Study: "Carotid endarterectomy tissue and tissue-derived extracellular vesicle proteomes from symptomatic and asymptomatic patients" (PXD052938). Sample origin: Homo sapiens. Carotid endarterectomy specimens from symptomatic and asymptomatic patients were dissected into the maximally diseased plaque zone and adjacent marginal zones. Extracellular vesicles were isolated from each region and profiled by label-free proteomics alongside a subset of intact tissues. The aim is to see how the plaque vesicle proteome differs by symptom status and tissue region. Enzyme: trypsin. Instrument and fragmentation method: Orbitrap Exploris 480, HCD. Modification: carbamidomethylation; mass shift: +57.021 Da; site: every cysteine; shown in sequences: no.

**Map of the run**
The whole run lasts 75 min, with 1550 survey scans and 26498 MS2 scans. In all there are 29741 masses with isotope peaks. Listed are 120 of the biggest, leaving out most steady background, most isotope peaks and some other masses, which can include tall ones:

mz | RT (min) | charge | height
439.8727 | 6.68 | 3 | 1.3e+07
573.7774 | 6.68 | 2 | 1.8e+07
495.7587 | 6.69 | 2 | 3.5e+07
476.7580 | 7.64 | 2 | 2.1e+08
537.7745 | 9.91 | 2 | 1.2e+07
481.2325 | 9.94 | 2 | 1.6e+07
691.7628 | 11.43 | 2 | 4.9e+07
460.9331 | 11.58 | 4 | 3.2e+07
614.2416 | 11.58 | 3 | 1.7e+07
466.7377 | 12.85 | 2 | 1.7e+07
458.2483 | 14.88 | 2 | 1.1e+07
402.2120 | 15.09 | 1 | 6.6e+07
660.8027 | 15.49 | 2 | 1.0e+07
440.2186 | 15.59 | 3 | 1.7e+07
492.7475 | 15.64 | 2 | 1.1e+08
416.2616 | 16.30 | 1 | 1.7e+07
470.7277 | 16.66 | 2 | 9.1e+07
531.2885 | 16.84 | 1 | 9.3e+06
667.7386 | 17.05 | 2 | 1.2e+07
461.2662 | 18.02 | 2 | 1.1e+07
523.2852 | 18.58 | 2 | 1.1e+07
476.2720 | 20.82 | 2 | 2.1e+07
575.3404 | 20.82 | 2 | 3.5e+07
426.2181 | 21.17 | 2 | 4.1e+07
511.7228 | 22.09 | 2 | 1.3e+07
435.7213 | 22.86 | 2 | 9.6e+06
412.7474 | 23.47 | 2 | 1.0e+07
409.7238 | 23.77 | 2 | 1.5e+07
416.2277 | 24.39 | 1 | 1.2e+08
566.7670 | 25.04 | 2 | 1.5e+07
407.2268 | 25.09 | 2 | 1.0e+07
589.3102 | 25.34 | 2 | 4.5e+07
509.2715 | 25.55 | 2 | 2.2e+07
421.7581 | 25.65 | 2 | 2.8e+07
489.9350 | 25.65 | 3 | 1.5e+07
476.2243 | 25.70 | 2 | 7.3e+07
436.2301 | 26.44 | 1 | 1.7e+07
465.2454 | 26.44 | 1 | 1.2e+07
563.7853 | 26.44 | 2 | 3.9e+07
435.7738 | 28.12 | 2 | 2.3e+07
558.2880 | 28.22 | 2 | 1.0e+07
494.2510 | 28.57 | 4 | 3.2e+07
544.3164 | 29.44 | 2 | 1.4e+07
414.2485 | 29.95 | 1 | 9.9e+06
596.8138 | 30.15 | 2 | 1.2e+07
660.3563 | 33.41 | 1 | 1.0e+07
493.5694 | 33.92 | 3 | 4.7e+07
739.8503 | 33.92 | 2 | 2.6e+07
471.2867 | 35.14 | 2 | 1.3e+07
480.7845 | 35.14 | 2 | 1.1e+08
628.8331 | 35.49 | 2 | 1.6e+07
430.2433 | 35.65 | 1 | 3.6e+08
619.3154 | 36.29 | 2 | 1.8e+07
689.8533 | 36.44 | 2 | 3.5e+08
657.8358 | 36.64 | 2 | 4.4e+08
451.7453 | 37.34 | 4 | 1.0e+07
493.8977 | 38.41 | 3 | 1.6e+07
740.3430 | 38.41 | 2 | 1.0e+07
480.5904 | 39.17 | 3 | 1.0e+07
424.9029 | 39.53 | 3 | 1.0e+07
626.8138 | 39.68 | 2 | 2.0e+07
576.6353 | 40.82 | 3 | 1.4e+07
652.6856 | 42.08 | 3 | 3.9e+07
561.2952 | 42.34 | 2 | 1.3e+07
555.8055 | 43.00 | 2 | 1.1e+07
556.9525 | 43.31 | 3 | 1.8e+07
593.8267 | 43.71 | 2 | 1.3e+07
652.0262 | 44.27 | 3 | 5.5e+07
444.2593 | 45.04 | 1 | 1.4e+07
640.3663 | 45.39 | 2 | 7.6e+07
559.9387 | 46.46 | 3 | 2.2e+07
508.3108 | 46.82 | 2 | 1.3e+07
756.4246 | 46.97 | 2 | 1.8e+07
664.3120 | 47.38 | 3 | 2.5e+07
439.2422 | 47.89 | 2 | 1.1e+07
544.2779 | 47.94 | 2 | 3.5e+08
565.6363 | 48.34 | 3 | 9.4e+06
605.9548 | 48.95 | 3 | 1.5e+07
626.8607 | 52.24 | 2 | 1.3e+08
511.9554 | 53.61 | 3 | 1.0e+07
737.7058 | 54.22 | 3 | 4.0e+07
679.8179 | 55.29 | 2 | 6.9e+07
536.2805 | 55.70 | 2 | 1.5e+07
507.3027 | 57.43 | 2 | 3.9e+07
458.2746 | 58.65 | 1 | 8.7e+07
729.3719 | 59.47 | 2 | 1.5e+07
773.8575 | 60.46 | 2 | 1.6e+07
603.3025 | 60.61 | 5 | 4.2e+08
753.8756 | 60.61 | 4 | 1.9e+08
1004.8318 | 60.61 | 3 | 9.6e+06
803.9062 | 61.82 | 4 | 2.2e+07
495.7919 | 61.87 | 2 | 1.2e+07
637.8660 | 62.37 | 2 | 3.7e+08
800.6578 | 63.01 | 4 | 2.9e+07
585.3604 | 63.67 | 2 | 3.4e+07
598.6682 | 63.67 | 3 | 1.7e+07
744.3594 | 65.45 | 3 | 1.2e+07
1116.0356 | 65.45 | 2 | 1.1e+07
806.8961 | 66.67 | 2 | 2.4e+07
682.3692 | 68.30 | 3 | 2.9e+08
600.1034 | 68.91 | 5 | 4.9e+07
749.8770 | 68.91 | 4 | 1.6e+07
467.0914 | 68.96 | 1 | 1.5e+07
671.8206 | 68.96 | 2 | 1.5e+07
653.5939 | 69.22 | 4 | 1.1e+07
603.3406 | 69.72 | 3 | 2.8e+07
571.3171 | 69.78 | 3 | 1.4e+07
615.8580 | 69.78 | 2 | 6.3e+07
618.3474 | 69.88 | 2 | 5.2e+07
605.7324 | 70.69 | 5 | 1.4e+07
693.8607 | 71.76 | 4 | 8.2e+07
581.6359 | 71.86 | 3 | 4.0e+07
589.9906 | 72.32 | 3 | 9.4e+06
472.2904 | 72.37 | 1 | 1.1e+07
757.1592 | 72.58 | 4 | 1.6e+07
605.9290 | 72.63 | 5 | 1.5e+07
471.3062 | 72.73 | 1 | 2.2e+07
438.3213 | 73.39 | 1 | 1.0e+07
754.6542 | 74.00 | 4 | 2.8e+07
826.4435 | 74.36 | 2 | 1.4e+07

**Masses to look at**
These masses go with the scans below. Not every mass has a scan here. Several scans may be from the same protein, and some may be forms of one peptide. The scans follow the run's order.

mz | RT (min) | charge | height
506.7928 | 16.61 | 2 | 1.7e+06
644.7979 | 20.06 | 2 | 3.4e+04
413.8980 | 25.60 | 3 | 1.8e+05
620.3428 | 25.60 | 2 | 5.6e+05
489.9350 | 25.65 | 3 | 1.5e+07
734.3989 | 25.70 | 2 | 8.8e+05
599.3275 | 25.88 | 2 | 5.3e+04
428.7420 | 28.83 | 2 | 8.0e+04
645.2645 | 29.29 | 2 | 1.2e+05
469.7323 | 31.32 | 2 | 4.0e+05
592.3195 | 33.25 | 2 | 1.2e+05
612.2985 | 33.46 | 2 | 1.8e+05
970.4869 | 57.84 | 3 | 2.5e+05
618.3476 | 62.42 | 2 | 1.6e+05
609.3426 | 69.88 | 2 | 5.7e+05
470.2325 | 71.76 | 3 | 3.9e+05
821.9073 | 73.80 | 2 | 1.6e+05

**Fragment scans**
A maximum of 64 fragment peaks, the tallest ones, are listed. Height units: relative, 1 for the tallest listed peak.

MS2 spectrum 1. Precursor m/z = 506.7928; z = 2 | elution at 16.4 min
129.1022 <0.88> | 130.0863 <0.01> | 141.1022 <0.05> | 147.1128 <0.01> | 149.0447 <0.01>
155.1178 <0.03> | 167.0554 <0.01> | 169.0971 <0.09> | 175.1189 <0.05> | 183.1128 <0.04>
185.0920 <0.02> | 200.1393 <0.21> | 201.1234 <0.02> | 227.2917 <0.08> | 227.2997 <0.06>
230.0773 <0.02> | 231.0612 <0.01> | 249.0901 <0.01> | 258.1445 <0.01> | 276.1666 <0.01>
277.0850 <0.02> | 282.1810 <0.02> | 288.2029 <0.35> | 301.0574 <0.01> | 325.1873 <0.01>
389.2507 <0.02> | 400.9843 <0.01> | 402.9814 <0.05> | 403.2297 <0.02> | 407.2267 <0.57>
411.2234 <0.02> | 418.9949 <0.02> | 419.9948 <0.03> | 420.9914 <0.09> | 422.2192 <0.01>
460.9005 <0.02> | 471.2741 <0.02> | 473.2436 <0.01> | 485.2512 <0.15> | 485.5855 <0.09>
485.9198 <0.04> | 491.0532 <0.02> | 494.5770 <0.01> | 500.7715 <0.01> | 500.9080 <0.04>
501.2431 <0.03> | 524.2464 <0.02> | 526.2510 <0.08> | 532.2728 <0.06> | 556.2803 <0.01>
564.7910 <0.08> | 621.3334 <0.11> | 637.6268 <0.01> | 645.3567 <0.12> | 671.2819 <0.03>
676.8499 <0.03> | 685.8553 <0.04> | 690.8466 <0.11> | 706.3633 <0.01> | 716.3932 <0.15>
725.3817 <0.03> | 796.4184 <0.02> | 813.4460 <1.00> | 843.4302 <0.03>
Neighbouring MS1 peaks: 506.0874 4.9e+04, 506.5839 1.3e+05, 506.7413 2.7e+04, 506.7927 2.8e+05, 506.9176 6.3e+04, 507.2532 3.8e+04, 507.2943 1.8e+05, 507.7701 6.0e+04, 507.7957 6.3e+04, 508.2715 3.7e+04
Annotated peaks:
813.4460,y(7)
407.2267,y(7)²⁺
288.2029,y(2)
200.1393,b(2)
716.3932,y(6)
645.3567,y(5)
169.0971,internal PA
526.2510,internal PALED
532.2728,y(4)
175.1189,y(1)
141.1022,internal PA-CO
183.1128,b(2)-NH3
725.3817,b(7)
282.1810,internal PAL
403.2297,y(3)
411.2234,b(8)-NH3²⁺
471.2741,y(8)²⁺
796.4184,y(7)-NH3
Proposed peptide: AKPALEDLR, confident, 99%
From: Apolipoprotein A-I (APOA1, P02647)

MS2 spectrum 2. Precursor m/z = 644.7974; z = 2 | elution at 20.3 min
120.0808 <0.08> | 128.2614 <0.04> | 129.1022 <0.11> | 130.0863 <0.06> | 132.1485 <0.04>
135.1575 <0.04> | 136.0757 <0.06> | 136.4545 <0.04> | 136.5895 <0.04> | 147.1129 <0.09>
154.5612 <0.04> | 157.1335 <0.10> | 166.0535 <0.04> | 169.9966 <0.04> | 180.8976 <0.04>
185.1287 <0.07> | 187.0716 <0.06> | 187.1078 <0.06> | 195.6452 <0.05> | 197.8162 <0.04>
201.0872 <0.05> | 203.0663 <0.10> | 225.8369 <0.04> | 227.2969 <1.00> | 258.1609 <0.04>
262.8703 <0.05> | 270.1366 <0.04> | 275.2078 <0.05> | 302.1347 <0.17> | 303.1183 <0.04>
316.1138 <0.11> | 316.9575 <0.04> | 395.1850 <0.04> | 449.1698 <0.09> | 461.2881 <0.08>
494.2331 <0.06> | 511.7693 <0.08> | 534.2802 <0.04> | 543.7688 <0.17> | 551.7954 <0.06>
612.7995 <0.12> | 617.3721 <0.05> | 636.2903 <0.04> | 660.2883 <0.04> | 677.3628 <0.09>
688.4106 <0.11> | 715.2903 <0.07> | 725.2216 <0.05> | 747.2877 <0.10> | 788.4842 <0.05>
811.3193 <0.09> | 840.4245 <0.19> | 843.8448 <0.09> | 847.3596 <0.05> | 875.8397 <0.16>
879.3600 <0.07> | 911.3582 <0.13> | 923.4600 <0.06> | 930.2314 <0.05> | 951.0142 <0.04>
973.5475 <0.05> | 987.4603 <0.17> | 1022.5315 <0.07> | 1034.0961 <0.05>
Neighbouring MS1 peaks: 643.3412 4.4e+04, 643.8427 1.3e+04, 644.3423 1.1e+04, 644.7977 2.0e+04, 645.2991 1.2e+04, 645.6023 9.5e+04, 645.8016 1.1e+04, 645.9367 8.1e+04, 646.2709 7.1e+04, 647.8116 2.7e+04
Annotated peaks:
840.4245,y(6)
302.1347,b(3)
543.7688,y(8)²⁺
987.4603,y(7)
612.7995,precursor-CH4SO²⁺
129.1022,y(1)-H2O
203.0663,b(2)
147.1129,y(1)
677.3628,y(5)
449.1698,b(4)
511.7693,y(8)-CH4SO²⁺
461.2881,y(3)
1022.5315,y(8)-CH4SO
130.0863,y(1)-NH3
136.0757,Y immonium
923.4600,y(7)-CH4SO
494.2331,y(7)²⁺
275.2078,y(2)
636.2903,precursor-NH3²⁺
Proposed peptide: SDVM(+15.99)YTDWKK, confident, 99%
From: Alpha-1-acid glycoprotein 2 (ORM2, P19652)

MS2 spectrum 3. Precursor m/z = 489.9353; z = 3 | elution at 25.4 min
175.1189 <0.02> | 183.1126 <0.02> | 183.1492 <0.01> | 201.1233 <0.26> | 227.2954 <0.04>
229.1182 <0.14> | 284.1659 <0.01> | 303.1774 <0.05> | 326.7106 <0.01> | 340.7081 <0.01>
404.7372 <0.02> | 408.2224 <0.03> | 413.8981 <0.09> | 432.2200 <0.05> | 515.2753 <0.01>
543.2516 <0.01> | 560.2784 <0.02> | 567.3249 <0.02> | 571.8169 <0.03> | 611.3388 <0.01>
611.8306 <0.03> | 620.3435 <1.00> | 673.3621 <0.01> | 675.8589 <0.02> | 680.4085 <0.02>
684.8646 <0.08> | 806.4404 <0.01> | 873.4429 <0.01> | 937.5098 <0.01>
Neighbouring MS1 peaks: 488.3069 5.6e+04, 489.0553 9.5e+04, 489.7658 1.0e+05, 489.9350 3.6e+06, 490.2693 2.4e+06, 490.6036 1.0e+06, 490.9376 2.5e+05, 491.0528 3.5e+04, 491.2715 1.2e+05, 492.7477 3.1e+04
Annotated peaks:
620.3435,y(11)²⁺
201.1233,a(2)
229.1182,b(2)
413.8981,y(11)³⁺
684.8646,y(12)²⁺
432.2200,y(4)
303.1774,y(3)
611.8306,b(11)²⁺
571.8169,y(10)²⁺
560.2784,y(5)
567.3249,internal PLRAE
680.4085,internal PLRAEL
675.8589,y(12)-H2O²⁺
175.1189,y(1)
673.3621,y(6)
515.2753,y(9)²⁺
873.4429,y(8)
611.3388,y(11)-H2O²⁺
543.2516,y(5)-NH3
Proposed peptide: VEPLRAELQEGAR, confident, 99%
From: Apolipoprotein A-I (APOA1, P02647)

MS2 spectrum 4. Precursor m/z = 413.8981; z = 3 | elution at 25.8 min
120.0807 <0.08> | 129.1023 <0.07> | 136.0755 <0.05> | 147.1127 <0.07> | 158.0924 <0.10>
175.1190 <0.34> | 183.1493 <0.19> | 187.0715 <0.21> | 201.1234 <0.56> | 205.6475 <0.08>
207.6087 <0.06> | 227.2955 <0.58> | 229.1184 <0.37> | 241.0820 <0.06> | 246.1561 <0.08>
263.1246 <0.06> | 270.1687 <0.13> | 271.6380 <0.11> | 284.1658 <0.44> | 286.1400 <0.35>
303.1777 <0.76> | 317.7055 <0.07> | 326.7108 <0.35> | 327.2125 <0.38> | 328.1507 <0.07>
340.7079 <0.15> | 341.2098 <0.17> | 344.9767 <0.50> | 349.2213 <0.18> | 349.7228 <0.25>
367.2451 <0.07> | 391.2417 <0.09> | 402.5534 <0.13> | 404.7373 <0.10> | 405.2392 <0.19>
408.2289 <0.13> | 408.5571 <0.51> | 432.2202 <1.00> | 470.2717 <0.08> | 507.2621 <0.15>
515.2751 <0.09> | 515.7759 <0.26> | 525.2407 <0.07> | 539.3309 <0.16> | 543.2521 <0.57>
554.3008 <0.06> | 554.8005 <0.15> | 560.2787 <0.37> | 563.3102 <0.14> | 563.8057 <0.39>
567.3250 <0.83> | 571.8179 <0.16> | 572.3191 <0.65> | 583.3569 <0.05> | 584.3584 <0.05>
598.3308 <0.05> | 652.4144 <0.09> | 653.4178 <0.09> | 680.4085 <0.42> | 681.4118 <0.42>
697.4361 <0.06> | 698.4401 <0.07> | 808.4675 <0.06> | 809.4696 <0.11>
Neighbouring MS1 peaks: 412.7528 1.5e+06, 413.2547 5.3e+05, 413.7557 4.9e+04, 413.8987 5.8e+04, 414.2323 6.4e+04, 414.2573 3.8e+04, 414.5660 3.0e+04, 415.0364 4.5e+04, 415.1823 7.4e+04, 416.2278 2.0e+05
Compared with scan 3, the neutral mass is about 228.11 Da lighter. The peaks in common include scan 3's y(1), y(3), y(4), y(5), y(9)²⁺ and y(10)²⁺.
Annotated peaks:
432.2202,y(4)
567.3250,b(5)
303.1777,y(3)
543.2521,y(5)-NH3
284.1658,b(5)²⁺
680.4085,b(6)
560.2787,y(5)
175.1190,y(1)
187.0715,internal EG
183.1493,a(2)
539.3309,a(5)
571.8179,y(10)²⁺
340.7079,b(6)²⁺
563.3102,y(10)-NH3²⁺
271.6380,y(5)-H2O²⁺
404.7373,b(7)²⁺
158.0924,y(1)-NH3
515.2751,y(9)²⁺
652.4144,a(6)
246.1561,y(2)
470.2717,internal LRAE
367.2451,b(3)
207.6087,y(4)-H2O²⁺
808.4675,b(7)
Proposed peptide: PLRAELQEGAR, confident, 99%
From: Apolipoprotein A-I (APOA1, P02647)

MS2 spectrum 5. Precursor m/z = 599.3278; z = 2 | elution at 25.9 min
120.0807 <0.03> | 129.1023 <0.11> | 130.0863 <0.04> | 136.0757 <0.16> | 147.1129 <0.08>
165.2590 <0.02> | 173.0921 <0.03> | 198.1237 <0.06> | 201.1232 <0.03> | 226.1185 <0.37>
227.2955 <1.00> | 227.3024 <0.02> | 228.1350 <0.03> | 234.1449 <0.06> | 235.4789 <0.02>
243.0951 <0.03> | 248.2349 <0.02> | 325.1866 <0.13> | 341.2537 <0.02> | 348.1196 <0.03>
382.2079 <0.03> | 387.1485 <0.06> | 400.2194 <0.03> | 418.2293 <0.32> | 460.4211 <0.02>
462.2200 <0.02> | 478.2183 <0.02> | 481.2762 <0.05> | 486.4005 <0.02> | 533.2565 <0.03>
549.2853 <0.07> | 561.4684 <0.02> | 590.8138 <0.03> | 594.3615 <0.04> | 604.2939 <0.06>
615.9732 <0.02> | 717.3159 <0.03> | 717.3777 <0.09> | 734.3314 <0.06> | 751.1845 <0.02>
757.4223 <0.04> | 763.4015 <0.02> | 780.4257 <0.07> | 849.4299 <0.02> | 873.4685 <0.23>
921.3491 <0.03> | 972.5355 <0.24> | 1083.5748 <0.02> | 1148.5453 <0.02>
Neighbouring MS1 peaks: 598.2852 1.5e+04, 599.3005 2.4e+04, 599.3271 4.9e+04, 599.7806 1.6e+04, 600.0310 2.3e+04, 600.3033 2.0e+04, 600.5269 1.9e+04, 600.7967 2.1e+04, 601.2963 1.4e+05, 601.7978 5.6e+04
Annotated peaks:
226.1185,b(2)
418.2293,y(4)
972.5355,y(10)
873.4685,y(9)
325.1866,b(3)
129.1023,y(1)-H2O
717.3777,y(7)
147.1129,y(1)
780.4257,b(8)
198.1237,a(2)
234.1449,y(2)
387.1485,internal DPSS
604.2939,y(6)
481.2762,b(5)
594.3615,b(6)
130.0863,y(1)-NH3
400.2194,y(4)-H2O
533.2565,y(5)
590.8138,precursor-NH3²⁺
228.1350,internal QV
382.2079,b(4)
763.4015,b(8)-NH3
1083.5748,y(11)-NH3
Proposed peptide: PQVGVIADPSSK, confident, 99%
From: Collagen alpha-1(XII) chain (COL12A1, Q99715)

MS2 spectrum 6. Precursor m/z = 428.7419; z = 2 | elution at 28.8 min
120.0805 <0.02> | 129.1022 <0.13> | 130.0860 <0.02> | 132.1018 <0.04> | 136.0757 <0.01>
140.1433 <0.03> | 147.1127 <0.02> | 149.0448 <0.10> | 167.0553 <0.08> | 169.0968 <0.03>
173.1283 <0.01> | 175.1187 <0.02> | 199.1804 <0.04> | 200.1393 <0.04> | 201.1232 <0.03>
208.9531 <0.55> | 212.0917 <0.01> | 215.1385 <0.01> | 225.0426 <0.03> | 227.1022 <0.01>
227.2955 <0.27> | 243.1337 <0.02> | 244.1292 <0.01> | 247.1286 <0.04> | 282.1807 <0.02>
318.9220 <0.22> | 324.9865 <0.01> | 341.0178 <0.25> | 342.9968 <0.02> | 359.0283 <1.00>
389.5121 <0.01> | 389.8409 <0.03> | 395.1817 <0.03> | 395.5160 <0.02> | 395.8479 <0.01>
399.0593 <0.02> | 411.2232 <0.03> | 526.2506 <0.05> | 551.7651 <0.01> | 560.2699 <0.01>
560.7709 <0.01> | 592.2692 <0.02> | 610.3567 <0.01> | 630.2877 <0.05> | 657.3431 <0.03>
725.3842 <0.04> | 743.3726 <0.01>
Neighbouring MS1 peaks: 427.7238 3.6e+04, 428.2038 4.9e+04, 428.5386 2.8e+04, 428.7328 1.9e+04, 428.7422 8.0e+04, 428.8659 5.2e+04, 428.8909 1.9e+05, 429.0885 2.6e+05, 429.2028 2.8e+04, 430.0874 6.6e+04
Annotated peaks:
247.1286,y(2)
200.1393,b(2)
725.3842,b(7)
132.1018,y(1)
657.3431,y(6)
610.3567,b(6)
Proposed peptide: AKPALEDL, unlikely, 30%
From: Apolipoprotein A-I (APOA1, P02647), if the peptide is right

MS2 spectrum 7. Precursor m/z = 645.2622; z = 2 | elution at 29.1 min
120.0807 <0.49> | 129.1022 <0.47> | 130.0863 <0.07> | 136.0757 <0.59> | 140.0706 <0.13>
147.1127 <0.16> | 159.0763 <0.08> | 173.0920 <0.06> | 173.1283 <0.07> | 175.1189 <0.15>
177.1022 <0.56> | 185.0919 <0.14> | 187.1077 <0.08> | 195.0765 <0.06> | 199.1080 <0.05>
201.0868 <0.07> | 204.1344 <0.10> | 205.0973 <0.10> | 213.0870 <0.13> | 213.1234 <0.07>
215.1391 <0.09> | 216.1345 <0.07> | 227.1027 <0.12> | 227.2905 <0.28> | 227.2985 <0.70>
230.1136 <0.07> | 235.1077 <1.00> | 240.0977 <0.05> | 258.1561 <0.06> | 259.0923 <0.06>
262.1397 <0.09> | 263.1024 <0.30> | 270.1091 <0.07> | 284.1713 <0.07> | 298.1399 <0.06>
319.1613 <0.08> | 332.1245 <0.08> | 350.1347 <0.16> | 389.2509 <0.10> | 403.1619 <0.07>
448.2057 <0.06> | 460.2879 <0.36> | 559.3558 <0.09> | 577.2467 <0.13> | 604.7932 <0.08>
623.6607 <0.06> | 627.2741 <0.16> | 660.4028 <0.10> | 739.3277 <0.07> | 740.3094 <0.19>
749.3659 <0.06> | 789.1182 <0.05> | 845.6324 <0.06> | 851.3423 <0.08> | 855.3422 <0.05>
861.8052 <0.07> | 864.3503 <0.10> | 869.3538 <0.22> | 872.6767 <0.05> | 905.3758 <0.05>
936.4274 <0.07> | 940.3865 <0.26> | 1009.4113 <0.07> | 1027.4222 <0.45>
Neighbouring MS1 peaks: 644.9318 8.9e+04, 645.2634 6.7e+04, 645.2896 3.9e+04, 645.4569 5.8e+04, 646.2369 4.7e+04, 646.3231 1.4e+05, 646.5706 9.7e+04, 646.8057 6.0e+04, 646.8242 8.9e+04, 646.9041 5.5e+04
Annotated peaks:
235.1077,a(2)
136.0757,Y immonium
120.0807,F immonium
129.1022,y(1)-H2O
1027.4222,y(9)
263.1024,b(2)
940.3865,y(8)
869.3538,y(7)
740.3094,y(6)
147.1127,y(1)
350.1347,b(3)
577.2467,y(5)
204.1344,y(2)
332.1245,b(3)-H2O
159.0763,internal SA
187.1077,y(2)-NH3
319.1613,y(3)
851.3423,y(7)-H2O
1009.4113,y(9)-H2O
201.0868,internal AE
130.0863,y(1)-NH3
403.1619,b(4)-H2O
173.0920,internal AE-CO
259.0923,internal EE
448.2057,y(4)
Proposed peptide: DFSAEYEEDGK, confident, 99%
From: Apolipoprotein B-100 (APOB, P04114)

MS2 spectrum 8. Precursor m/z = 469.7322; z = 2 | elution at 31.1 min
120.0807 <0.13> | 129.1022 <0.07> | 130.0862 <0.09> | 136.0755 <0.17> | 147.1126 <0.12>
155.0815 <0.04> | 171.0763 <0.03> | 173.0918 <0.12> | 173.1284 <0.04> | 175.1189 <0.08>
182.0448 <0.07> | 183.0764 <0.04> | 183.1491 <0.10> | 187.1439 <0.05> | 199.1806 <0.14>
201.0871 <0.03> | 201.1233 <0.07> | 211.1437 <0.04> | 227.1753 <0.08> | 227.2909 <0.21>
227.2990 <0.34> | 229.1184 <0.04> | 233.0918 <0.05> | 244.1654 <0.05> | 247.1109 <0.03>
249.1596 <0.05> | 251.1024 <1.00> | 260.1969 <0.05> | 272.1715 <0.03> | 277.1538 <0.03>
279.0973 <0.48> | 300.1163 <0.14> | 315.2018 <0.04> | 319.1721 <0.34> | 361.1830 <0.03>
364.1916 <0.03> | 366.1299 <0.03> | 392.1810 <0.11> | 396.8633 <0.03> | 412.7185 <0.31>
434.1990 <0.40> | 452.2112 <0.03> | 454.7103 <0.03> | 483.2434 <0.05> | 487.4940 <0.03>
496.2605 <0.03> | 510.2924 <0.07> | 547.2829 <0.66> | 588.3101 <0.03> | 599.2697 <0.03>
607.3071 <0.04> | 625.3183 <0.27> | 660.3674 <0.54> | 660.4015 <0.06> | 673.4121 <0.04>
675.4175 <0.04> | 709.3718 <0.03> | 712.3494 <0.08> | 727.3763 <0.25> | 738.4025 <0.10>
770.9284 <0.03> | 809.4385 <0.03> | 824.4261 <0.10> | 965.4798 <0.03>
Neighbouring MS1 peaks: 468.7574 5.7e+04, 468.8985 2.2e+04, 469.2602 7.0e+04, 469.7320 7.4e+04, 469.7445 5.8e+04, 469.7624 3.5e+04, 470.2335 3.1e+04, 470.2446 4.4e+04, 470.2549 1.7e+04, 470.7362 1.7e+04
Annotated peaks:
251.1024,a(2)
547.2829,y(5)
660.3674,y(6)
279.0973,b(2)
434.1990,y(4)
319.1721,y(3)
136.0755,Y immonium
199.1806,internal LI-CO
392.1810,b(3)
175.1189,y(1)
227.1753,internal LI
201.1233,internal ID-CO
249.1596,internal YL-CO
229.1184,internal ID
277.1538,internal YL
Proposed peptide: DYLIDGSR, confident, 99%
From: Vinculin (VCL, P18206)

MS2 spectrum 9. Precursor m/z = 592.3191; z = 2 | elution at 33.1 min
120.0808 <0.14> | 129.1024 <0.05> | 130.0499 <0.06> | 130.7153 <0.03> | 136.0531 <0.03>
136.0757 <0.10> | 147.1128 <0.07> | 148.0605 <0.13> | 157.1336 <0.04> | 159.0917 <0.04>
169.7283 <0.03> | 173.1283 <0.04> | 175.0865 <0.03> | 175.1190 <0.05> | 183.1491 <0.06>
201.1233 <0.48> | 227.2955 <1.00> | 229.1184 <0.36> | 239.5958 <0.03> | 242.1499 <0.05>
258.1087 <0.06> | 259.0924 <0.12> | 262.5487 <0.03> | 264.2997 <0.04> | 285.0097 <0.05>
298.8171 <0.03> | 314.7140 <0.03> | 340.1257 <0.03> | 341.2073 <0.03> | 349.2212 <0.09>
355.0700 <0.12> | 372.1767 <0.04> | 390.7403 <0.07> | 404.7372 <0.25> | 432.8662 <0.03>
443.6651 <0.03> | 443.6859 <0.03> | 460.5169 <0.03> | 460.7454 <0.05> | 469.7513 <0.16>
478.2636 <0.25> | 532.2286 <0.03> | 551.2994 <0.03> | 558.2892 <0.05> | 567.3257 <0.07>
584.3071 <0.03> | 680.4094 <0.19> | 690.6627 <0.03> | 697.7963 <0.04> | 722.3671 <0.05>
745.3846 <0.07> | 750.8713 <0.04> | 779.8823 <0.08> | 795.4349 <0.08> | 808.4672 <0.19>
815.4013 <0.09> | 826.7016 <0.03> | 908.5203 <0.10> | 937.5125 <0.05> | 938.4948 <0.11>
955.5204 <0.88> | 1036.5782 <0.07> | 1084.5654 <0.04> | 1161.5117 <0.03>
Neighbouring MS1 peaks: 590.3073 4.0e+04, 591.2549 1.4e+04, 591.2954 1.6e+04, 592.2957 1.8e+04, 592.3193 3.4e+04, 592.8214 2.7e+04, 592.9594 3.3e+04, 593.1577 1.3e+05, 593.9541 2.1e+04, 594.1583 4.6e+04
Against scan 3, the neutral mass is about 284.16 Da lighter. Recurring here: that scan's b(2). Shifted by that mass, divided by the ion's charge: that scan's y(4) to 148.0605 (y(1) here), y(11)²⁺ to 478.2636 (y(8)²⁺ here).
Annotated peaks:
955.5204,y(8)
201.1233,a(2)
229.1184,b(2)
478.2636,y(8)²⁺
680.4094,internal PLRAEL
469.7513,y(8)-NH3²⁺
148.0605,y(1)
259.0924,y(2)-NH3
938.4948,y(8)-NH3
908.5203,b(8)
795.4349,b(7)
745.3846,y(6)
1036.5782,b(9)
567.3257,internal PLRAE
130.0499,y(1)-H2O
258.1087,y(2)-H2O
937.5125,y(8)-H2O
242.1499,internal LQ
372.1767,y(3)-NH3
1084.5654,y(9)
Proposed peptide: VEPLRAELQE, confident, 99%
From: Apolipoprotein A-I (APOA1, P02647)

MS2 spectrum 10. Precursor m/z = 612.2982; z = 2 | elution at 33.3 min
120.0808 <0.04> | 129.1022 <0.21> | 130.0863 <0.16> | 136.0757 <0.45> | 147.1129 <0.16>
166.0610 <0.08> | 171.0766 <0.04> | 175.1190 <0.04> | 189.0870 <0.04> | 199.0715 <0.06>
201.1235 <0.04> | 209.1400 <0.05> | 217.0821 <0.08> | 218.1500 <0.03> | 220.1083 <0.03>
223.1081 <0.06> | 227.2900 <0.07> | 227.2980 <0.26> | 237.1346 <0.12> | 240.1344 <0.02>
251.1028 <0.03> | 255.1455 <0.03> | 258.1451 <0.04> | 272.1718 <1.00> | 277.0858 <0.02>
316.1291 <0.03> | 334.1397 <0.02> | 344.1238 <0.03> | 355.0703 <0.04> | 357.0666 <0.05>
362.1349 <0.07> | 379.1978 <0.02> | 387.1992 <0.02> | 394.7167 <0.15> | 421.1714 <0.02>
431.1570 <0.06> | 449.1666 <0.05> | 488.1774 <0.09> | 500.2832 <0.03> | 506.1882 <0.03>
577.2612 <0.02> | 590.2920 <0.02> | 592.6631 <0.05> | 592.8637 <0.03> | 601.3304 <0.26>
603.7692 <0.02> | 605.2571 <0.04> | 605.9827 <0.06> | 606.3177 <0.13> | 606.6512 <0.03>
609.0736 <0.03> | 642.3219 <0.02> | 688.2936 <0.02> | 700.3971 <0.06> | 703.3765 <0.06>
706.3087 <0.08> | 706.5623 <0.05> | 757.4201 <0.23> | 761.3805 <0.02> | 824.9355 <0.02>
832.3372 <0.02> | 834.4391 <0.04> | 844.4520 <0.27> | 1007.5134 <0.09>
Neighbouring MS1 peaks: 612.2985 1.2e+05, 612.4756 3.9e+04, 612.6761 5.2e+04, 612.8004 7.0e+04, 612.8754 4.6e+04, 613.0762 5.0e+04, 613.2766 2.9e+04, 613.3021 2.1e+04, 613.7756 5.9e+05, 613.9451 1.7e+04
Annotated peaks:
272.1718,y(2)
136.0757,Y immonium
844.4520,y(8)
601.3304,y(5)
757.4201,y(7)
1007.5134,y(9)
217.0821,b(2)
706.3087,b(7)-H2O
362.1349,b(3)-H2O
199.0715,b(2)-H2O
700.3971,y(6)
223.1081,internal SY-CO
449.1666,b(4)-H2O
189.0870,a(2)
175.1190,y(1)
258.1451,internal GVT
605.2571,b(6)-H2O
201.1235,internal VT
255.1455,y(2)-NH3
506.1882,b(5)-H2O
251.1028,internal SY
500.2832,y(4)
387.1992,y(3)
240.1344,internal GVT-H2O
Proposed peptide: ESYSGVTLDPR, confident, 99%
From: Complement C5 (C5, P01031)

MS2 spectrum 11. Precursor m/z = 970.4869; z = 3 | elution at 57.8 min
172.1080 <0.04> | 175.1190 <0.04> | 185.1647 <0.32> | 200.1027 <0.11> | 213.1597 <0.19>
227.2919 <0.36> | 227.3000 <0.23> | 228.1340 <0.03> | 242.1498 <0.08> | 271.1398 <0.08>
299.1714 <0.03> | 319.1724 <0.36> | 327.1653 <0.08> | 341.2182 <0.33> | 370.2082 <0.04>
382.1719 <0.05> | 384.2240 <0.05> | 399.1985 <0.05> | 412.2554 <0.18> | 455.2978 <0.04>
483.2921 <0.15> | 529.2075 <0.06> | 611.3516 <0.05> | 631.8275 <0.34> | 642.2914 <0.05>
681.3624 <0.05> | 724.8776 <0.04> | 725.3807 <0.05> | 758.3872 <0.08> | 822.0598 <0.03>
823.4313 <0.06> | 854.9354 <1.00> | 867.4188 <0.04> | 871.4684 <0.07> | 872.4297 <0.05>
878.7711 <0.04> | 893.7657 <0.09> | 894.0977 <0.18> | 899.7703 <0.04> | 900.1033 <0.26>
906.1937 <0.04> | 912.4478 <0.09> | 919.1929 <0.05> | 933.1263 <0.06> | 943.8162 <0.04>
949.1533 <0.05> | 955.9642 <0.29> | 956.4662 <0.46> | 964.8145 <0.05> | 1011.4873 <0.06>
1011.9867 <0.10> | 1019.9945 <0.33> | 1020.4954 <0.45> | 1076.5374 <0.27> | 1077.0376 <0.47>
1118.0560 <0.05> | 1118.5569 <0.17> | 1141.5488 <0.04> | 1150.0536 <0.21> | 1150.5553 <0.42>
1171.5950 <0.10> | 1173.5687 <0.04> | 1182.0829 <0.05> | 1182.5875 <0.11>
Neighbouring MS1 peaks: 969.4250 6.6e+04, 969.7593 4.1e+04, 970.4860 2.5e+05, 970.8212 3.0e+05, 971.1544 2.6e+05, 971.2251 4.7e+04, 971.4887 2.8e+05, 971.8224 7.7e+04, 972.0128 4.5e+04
Annotated peaks:
854.9354,y(15)²⁺
1077.0376,y(19)²⁺ 13C
956.4662,y(17)²⁺ 13C
1020.4954,y(18)²⁺ 13C
1150.5553,y(20)²⁺ 13C
319.1724,y(3)
631.8275,y(11)²⁺
1019.9945,y(18)²⁺
341.2182,b(3)
185.1647,a(2)
955.9642,y(17)²⁺
1076.5374,y(19)²⁺
1150.0536,y(20)²⁺
213.1597,b(2)
412.2554,b(4)
483.2921,b(5)
200.1027,internal QA
1182.5875,b(21)²⁺ 13C
1011.9867,y(18)-NH3²⁺ 13C
912.4478,y(16)²⁺
242.1498,internal LQ
758.3872,b(7)
271.1398,internal QAA
871.4684,b(8)
823.4313,y(7)
1011.4873,y(18)-NH3²⁺
611.3516,b(6)
681.3624,y(12)²⁺
1182.0829,b(21)²⁺
964.8145,precursor-NH3³⁺
399.1985,internal QAAQ
1118.0560,y(20)-CH4SO²⁺
949.1533,precursor-CH4SO³⁺
725.3807,y(13)²⁺ 13C
172.1080,internal QA-CO
899.7703,y(24)³⁺
175.1190,y(1)
370.2082,internal VQAA
1173.5687,b(21)-NH3²⁺
455.2978,a(5)
724.8776,y(13)²⁺
1141.5488,y(20)-NH3²⁺
299.1714,internal VQA
228.1340,internal VQ
Proposed peptide: LVQAAQM(+15.99)LQSDPYSVPARDYLIDGSR, confident, 99%
From: Vinculin (VCL, P18206)

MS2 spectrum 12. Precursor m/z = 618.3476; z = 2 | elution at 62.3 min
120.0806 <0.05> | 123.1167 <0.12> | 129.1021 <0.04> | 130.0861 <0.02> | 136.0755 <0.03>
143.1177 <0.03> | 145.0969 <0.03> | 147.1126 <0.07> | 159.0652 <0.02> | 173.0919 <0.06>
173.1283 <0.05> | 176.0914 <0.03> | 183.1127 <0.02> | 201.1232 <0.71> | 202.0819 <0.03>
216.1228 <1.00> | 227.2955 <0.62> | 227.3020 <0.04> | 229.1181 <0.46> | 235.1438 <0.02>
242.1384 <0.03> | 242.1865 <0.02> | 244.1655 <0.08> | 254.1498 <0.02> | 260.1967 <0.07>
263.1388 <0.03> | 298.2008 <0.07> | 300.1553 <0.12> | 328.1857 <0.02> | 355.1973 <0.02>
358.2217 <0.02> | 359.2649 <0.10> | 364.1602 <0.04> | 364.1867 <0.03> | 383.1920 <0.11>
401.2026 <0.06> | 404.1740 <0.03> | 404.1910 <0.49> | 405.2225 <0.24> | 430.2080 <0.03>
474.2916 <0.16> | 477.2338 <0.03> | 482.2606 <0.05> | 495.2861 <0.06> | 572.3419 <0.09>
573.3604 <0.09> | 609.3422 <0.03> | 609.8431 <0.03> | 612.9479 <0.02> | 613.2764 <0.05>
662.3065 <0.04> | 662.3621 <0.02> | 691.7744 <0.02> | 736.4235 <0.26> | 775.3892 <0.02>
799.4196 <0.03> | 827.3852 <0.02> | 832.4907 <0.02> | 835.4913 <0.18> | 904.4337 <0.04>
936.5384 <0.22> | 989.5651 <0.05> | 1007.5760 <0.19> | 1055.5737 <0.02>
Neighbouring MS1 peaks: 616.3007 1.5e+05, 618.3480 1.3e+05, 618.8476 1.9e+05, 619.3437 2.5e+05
Annotated peaks:
201.1232,a(2)
229.1181,b(2)
736.4235,y(6)
936.5384,y(8)
1007.5760,y(9)
835.4913,y(7)
474.2916,y(4)
300.1553,b(3)
383.1920,b(4)-H2O
359.2649,y(3)
573.3604,y(5)
147.1126,y(1)
260.1967,y(2)
401.2026,b(4)
173.0919,internal AT
495.2861,y(9)-H2O²⁺
989.5651,y(9)-H2O
482.2606,b(5)-H2O
129.1021,y(1)-H2O
609.8431,precursor-H2O²⁺ 13C
364.1867,internal TVY
477.2338,internal VYVD
145.0969,internal AT-CO
136.0755,Y immonium
609.3422,precursor-H2O²⁺
263.1388,internal VY
235.1438,internal VY-CO
130.0861,y(1)-NH3
242.1865,y(2)-H2O
328.1857,internal DVL
Proposed peptide: DLATVYVDVLK, confident, 99%
From: Apolipoprotein A-I (APOA1, P02647)

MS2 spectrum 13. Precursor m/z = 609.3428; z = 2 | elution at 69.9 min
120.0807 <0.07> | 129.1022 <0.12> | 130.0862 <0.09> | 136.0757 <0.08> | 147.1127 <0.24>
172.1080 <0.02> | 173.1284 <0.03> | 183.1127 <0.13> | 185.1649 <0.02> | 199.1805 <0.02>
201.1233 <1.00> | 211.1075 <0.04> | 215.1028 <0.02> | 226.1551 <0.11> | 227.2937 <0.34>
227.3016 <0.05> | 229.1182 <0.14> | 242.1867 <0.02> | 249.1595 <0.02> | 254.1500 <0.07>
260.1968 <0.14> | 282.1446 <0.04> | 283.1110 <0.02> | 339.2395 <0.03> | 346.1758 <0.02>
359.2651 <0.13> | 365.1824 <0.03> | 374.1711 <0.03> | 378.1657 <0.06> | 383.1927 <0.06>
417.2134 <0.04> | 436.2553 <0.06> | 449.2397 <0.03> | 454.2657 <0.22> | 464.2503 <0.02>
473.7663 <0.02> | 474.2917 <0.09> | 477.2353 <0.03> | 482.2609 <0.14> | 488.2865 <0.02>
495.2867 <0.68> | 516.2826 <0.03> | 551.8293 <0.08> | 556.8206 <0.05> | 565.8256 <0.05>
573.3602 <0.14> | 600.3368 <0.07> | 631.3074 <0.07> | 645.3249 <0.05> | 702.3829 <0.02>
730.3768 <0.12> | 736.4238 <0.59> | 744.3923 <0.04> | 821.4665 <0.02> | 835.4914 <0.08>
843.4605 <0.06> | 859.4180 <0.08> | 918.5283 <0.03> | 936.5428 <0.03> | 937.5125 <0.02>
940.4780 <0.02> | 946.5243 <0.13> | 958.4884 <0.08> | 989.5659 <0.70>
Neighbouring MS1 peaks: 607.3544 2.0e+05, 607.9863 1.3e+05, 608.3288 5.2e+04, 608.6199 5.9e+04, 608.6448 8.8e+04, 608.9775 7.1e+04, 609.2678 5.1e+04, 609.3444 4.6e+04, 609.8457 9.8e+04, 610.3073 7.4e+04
Annotated peaks:
201.1233,a(2)
989.5659,y(9)
495.2867,y(9)²⁺
736.4238,y(6)
147.1127,y(1)
454.2657,a(5)
573.3602,y(5)
229.1182,b(2)
482.2609,b(5)
260.1968,y(2)
183.1127,internal T(-18.01)V
359.2651,y(3)
129.1022,y(1)-H2O
474.2917,y(4)
130.0862,y(1)-NH3
958.4884,b(9)
136.0757,Y immonium
859.4180,b(8)
835.4914,y(7)
551.8293,y(10)²⁺
600.3368,precursor-H2O²⁺
254.1500,internal AT(-18.01)V
383.1927,b(4)
378.1657,internal YVD
645.3249,b(6)
282.1446,b(3)-H2O
744.3923,b(7)
417.2134,internal AT(-18.01)VY
211.1075,b(2)-H2O
918.5283,y(8)
477.2353,internal VYVD
365.1824,b(4)-H2O
464.2503,b(5)-H2O
940.4780,b(9)-H2O
346.1758,internal T(-18.01)VY
242.1867,y(2)-H2O
215.1028,internal VD
Proposed peptide: DLAT(-18.01)VYVDVLK, possible, 45%
From: Apolipoprotein A-I (APOA1, P02647), if the peptide is right

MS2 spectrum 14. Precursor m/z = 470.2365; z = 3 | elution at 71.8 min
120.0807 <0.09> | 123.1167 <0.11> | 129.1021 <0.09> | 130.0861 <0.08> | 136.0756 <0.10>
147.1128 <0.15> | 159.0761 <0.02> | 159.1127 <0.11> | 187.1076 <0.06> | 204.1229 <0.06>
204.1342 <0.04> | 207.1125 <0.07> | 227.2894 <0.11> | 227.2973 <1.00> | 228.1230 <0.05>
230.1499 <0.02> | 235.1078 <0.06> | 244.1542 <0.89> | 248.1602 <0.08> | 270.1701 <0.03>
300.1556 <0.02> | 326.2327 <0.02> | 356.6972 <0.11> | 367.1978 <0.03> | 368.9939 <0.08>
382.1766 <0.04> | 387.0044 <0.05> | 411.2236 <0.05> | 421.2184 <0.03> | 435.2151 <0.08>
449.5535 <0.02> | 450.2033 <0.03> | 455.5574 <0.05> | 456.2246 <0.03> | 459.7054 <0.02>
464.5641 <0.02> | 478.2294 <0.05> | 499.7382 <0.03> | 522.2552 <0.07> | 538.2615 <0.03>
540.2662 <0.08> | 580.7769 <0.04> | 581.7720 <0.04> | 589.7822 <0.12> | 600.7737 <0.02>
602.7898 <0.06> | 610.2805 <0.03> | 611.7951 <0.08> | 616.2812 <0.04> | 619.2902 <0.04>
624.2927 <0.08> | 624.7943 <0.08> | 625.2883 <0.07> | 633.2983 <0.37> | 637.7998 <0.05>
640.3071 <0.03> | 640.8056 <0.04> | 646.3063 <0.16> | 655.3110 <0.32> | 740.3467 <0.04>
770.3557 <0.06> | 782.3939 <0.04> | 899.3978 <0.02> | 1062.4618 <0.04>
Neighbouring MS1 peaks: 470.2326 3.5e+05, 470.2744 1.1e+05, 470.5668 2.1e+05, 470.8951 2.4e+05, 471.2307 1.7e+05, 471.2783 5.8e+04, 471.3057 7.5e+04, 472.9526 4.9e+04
Annotated peaks:
655.3110,y(11)²⁺
646.3063,y(11)-H2O²⁺
147.1128,y(1)
159.1127,a(2)
136.0756,Y immonium
129.1021,y(1)-H2O
120.0807,F immonium
248.1602,y(2)
540.2662,y(4)
130.0861,y(1)-NH3
611.7951,y(10)²⁺
522.2552,y(4)-H2O
187.1076,b(2)
411.2236,y(3)
230.1499,y(2)-H2O
464.5641,precursor-NH3³⁺
Proposed peptide: VSFLSALEEYTK + a sodium ion in place of a proton (+21.982 Da) (site open), probable, 90%
From: Apolipoprotein A-I (APOA1, P02647)

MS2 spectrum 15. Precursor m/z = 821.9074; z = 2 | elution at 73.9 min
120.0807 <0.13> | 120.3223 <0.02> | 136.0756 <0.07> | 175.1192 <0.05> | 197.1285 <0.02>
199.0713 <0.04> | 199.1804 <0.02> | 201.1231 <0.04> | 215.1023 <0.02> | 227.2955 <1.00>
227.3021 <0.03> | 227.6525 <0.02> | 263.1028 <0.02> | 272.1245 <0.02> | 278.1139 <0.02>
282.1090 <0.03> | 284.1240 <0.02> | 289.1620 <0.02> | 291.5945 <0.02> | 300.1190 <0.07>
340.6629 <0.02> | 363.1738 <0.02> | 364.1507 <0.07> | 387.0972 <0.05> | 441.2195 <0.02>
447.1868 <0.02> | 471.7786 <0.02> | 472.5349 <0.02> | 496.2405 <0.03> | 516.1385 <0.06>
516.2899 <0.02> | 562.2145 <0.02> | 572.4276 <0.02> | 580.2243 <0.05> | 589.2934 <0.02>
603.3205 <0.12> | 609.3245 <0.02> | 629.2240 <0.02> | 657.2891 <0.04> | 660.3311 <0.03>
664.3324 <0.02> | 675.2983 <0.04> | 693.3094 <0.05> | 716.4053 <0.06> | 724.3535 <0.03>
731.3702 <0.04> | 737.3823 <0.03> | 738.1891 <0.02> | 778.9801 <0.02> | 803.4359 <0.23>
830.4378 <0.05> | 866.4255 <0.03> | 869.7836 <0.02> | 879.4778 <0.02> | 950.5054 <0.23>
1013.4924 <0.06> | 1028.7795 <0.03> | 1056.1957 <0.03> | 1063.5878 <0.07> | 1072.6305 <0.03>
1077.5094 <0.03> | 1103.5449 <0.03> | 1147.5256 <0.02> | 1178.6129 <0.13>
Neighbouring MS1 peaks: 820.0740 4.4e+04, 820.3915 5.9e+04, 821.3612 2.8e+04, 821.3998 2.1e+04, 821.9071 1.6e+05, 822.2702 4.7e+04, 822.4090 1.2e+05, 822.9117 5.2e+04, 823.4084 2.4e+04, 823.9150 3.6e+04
Annotated peaks:
803.4359,y(7)
950.5054,y(8)
1178.6129,y(10)
120.0807,F immonium
603.3205,y(5)
364.1507,internal TFD
1063.5878,y(9)
300.1190,b(3)-H2O
716.4053,y(6)
693.3094,b(6)
580.2243,b(5)
175.1192,y(1)
675.2983,b(6)-H2O
199.0713,b(2)-H2O
562.2145,b(5)-H2O
289.1620,y(2)
516.2899,y(4)
447.1868,b(4)-H2O
Proposed peptide: DTTFDLFSISNINR, confident, 99%
From: Thrombospondin-2 (THBS2, P35442)

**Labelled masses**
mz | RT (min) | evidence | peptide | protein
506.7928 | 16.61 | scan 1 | AKPALEDLR | APOA1
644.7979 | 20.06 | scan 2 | SDVM(+15.99)YTDWKK | ORM2
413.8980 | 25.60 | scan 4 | PLRAELQEGAR | APOA1
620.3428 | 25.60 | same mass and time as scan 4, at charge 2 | PLRAELQEGAR | APOA1
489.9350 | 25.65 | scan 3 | VEPLRAELQEGAR | APOA1
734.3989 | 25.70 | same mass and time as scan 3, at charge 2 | VEPLRAELQEGAR | APOA1
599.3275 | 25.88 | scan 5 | PQVGVIADPSSK | COL12A1
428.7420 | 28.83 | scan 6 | AKPALEDL (only a guess) | APOA1, if the peptide is right
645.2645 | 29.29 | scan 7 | DFSAEYEEDGK | APOB
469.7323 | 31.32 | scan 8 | DYLIDGSR | VCL
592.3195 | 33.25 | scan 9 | VEPLRAELQE | APOA1
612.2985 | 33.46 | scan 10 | ESYSGVTLDPR | C5
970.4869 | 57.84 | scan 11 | LVQAAQM(+15.99)LQSDPYSVPARDYLIDGSR | VCL
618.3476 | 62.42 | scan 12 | DLATVYVDVLK | APOA1
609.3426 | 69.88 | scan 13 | DLAT(-18.01)VYVDVLK (only a guess) | APOA1, if the peptide is right
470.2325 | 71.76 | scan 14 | VSFLSALEEYTK, carrying a sodium ion in place of a proton (+21.982 Da) at an undetermined site | APOA1
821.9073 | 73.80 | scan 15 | DTTFDLFSISNINR | THBS2

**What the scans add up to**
- Scans 1, 3, 4, 9, 12 and 14: 6 peptides of Apolipoprotein A-I (APOA1, P02647). These scans cover residues 37-47, 143-155, 231-239 and 251-262 of its 267 residues. Scans 6 and 13 may belong here too.
- Scans 8 and 11: 2 peptides of Vinculin (VCL, P18206). These scans cover residues 88-113 of its 1134 residues.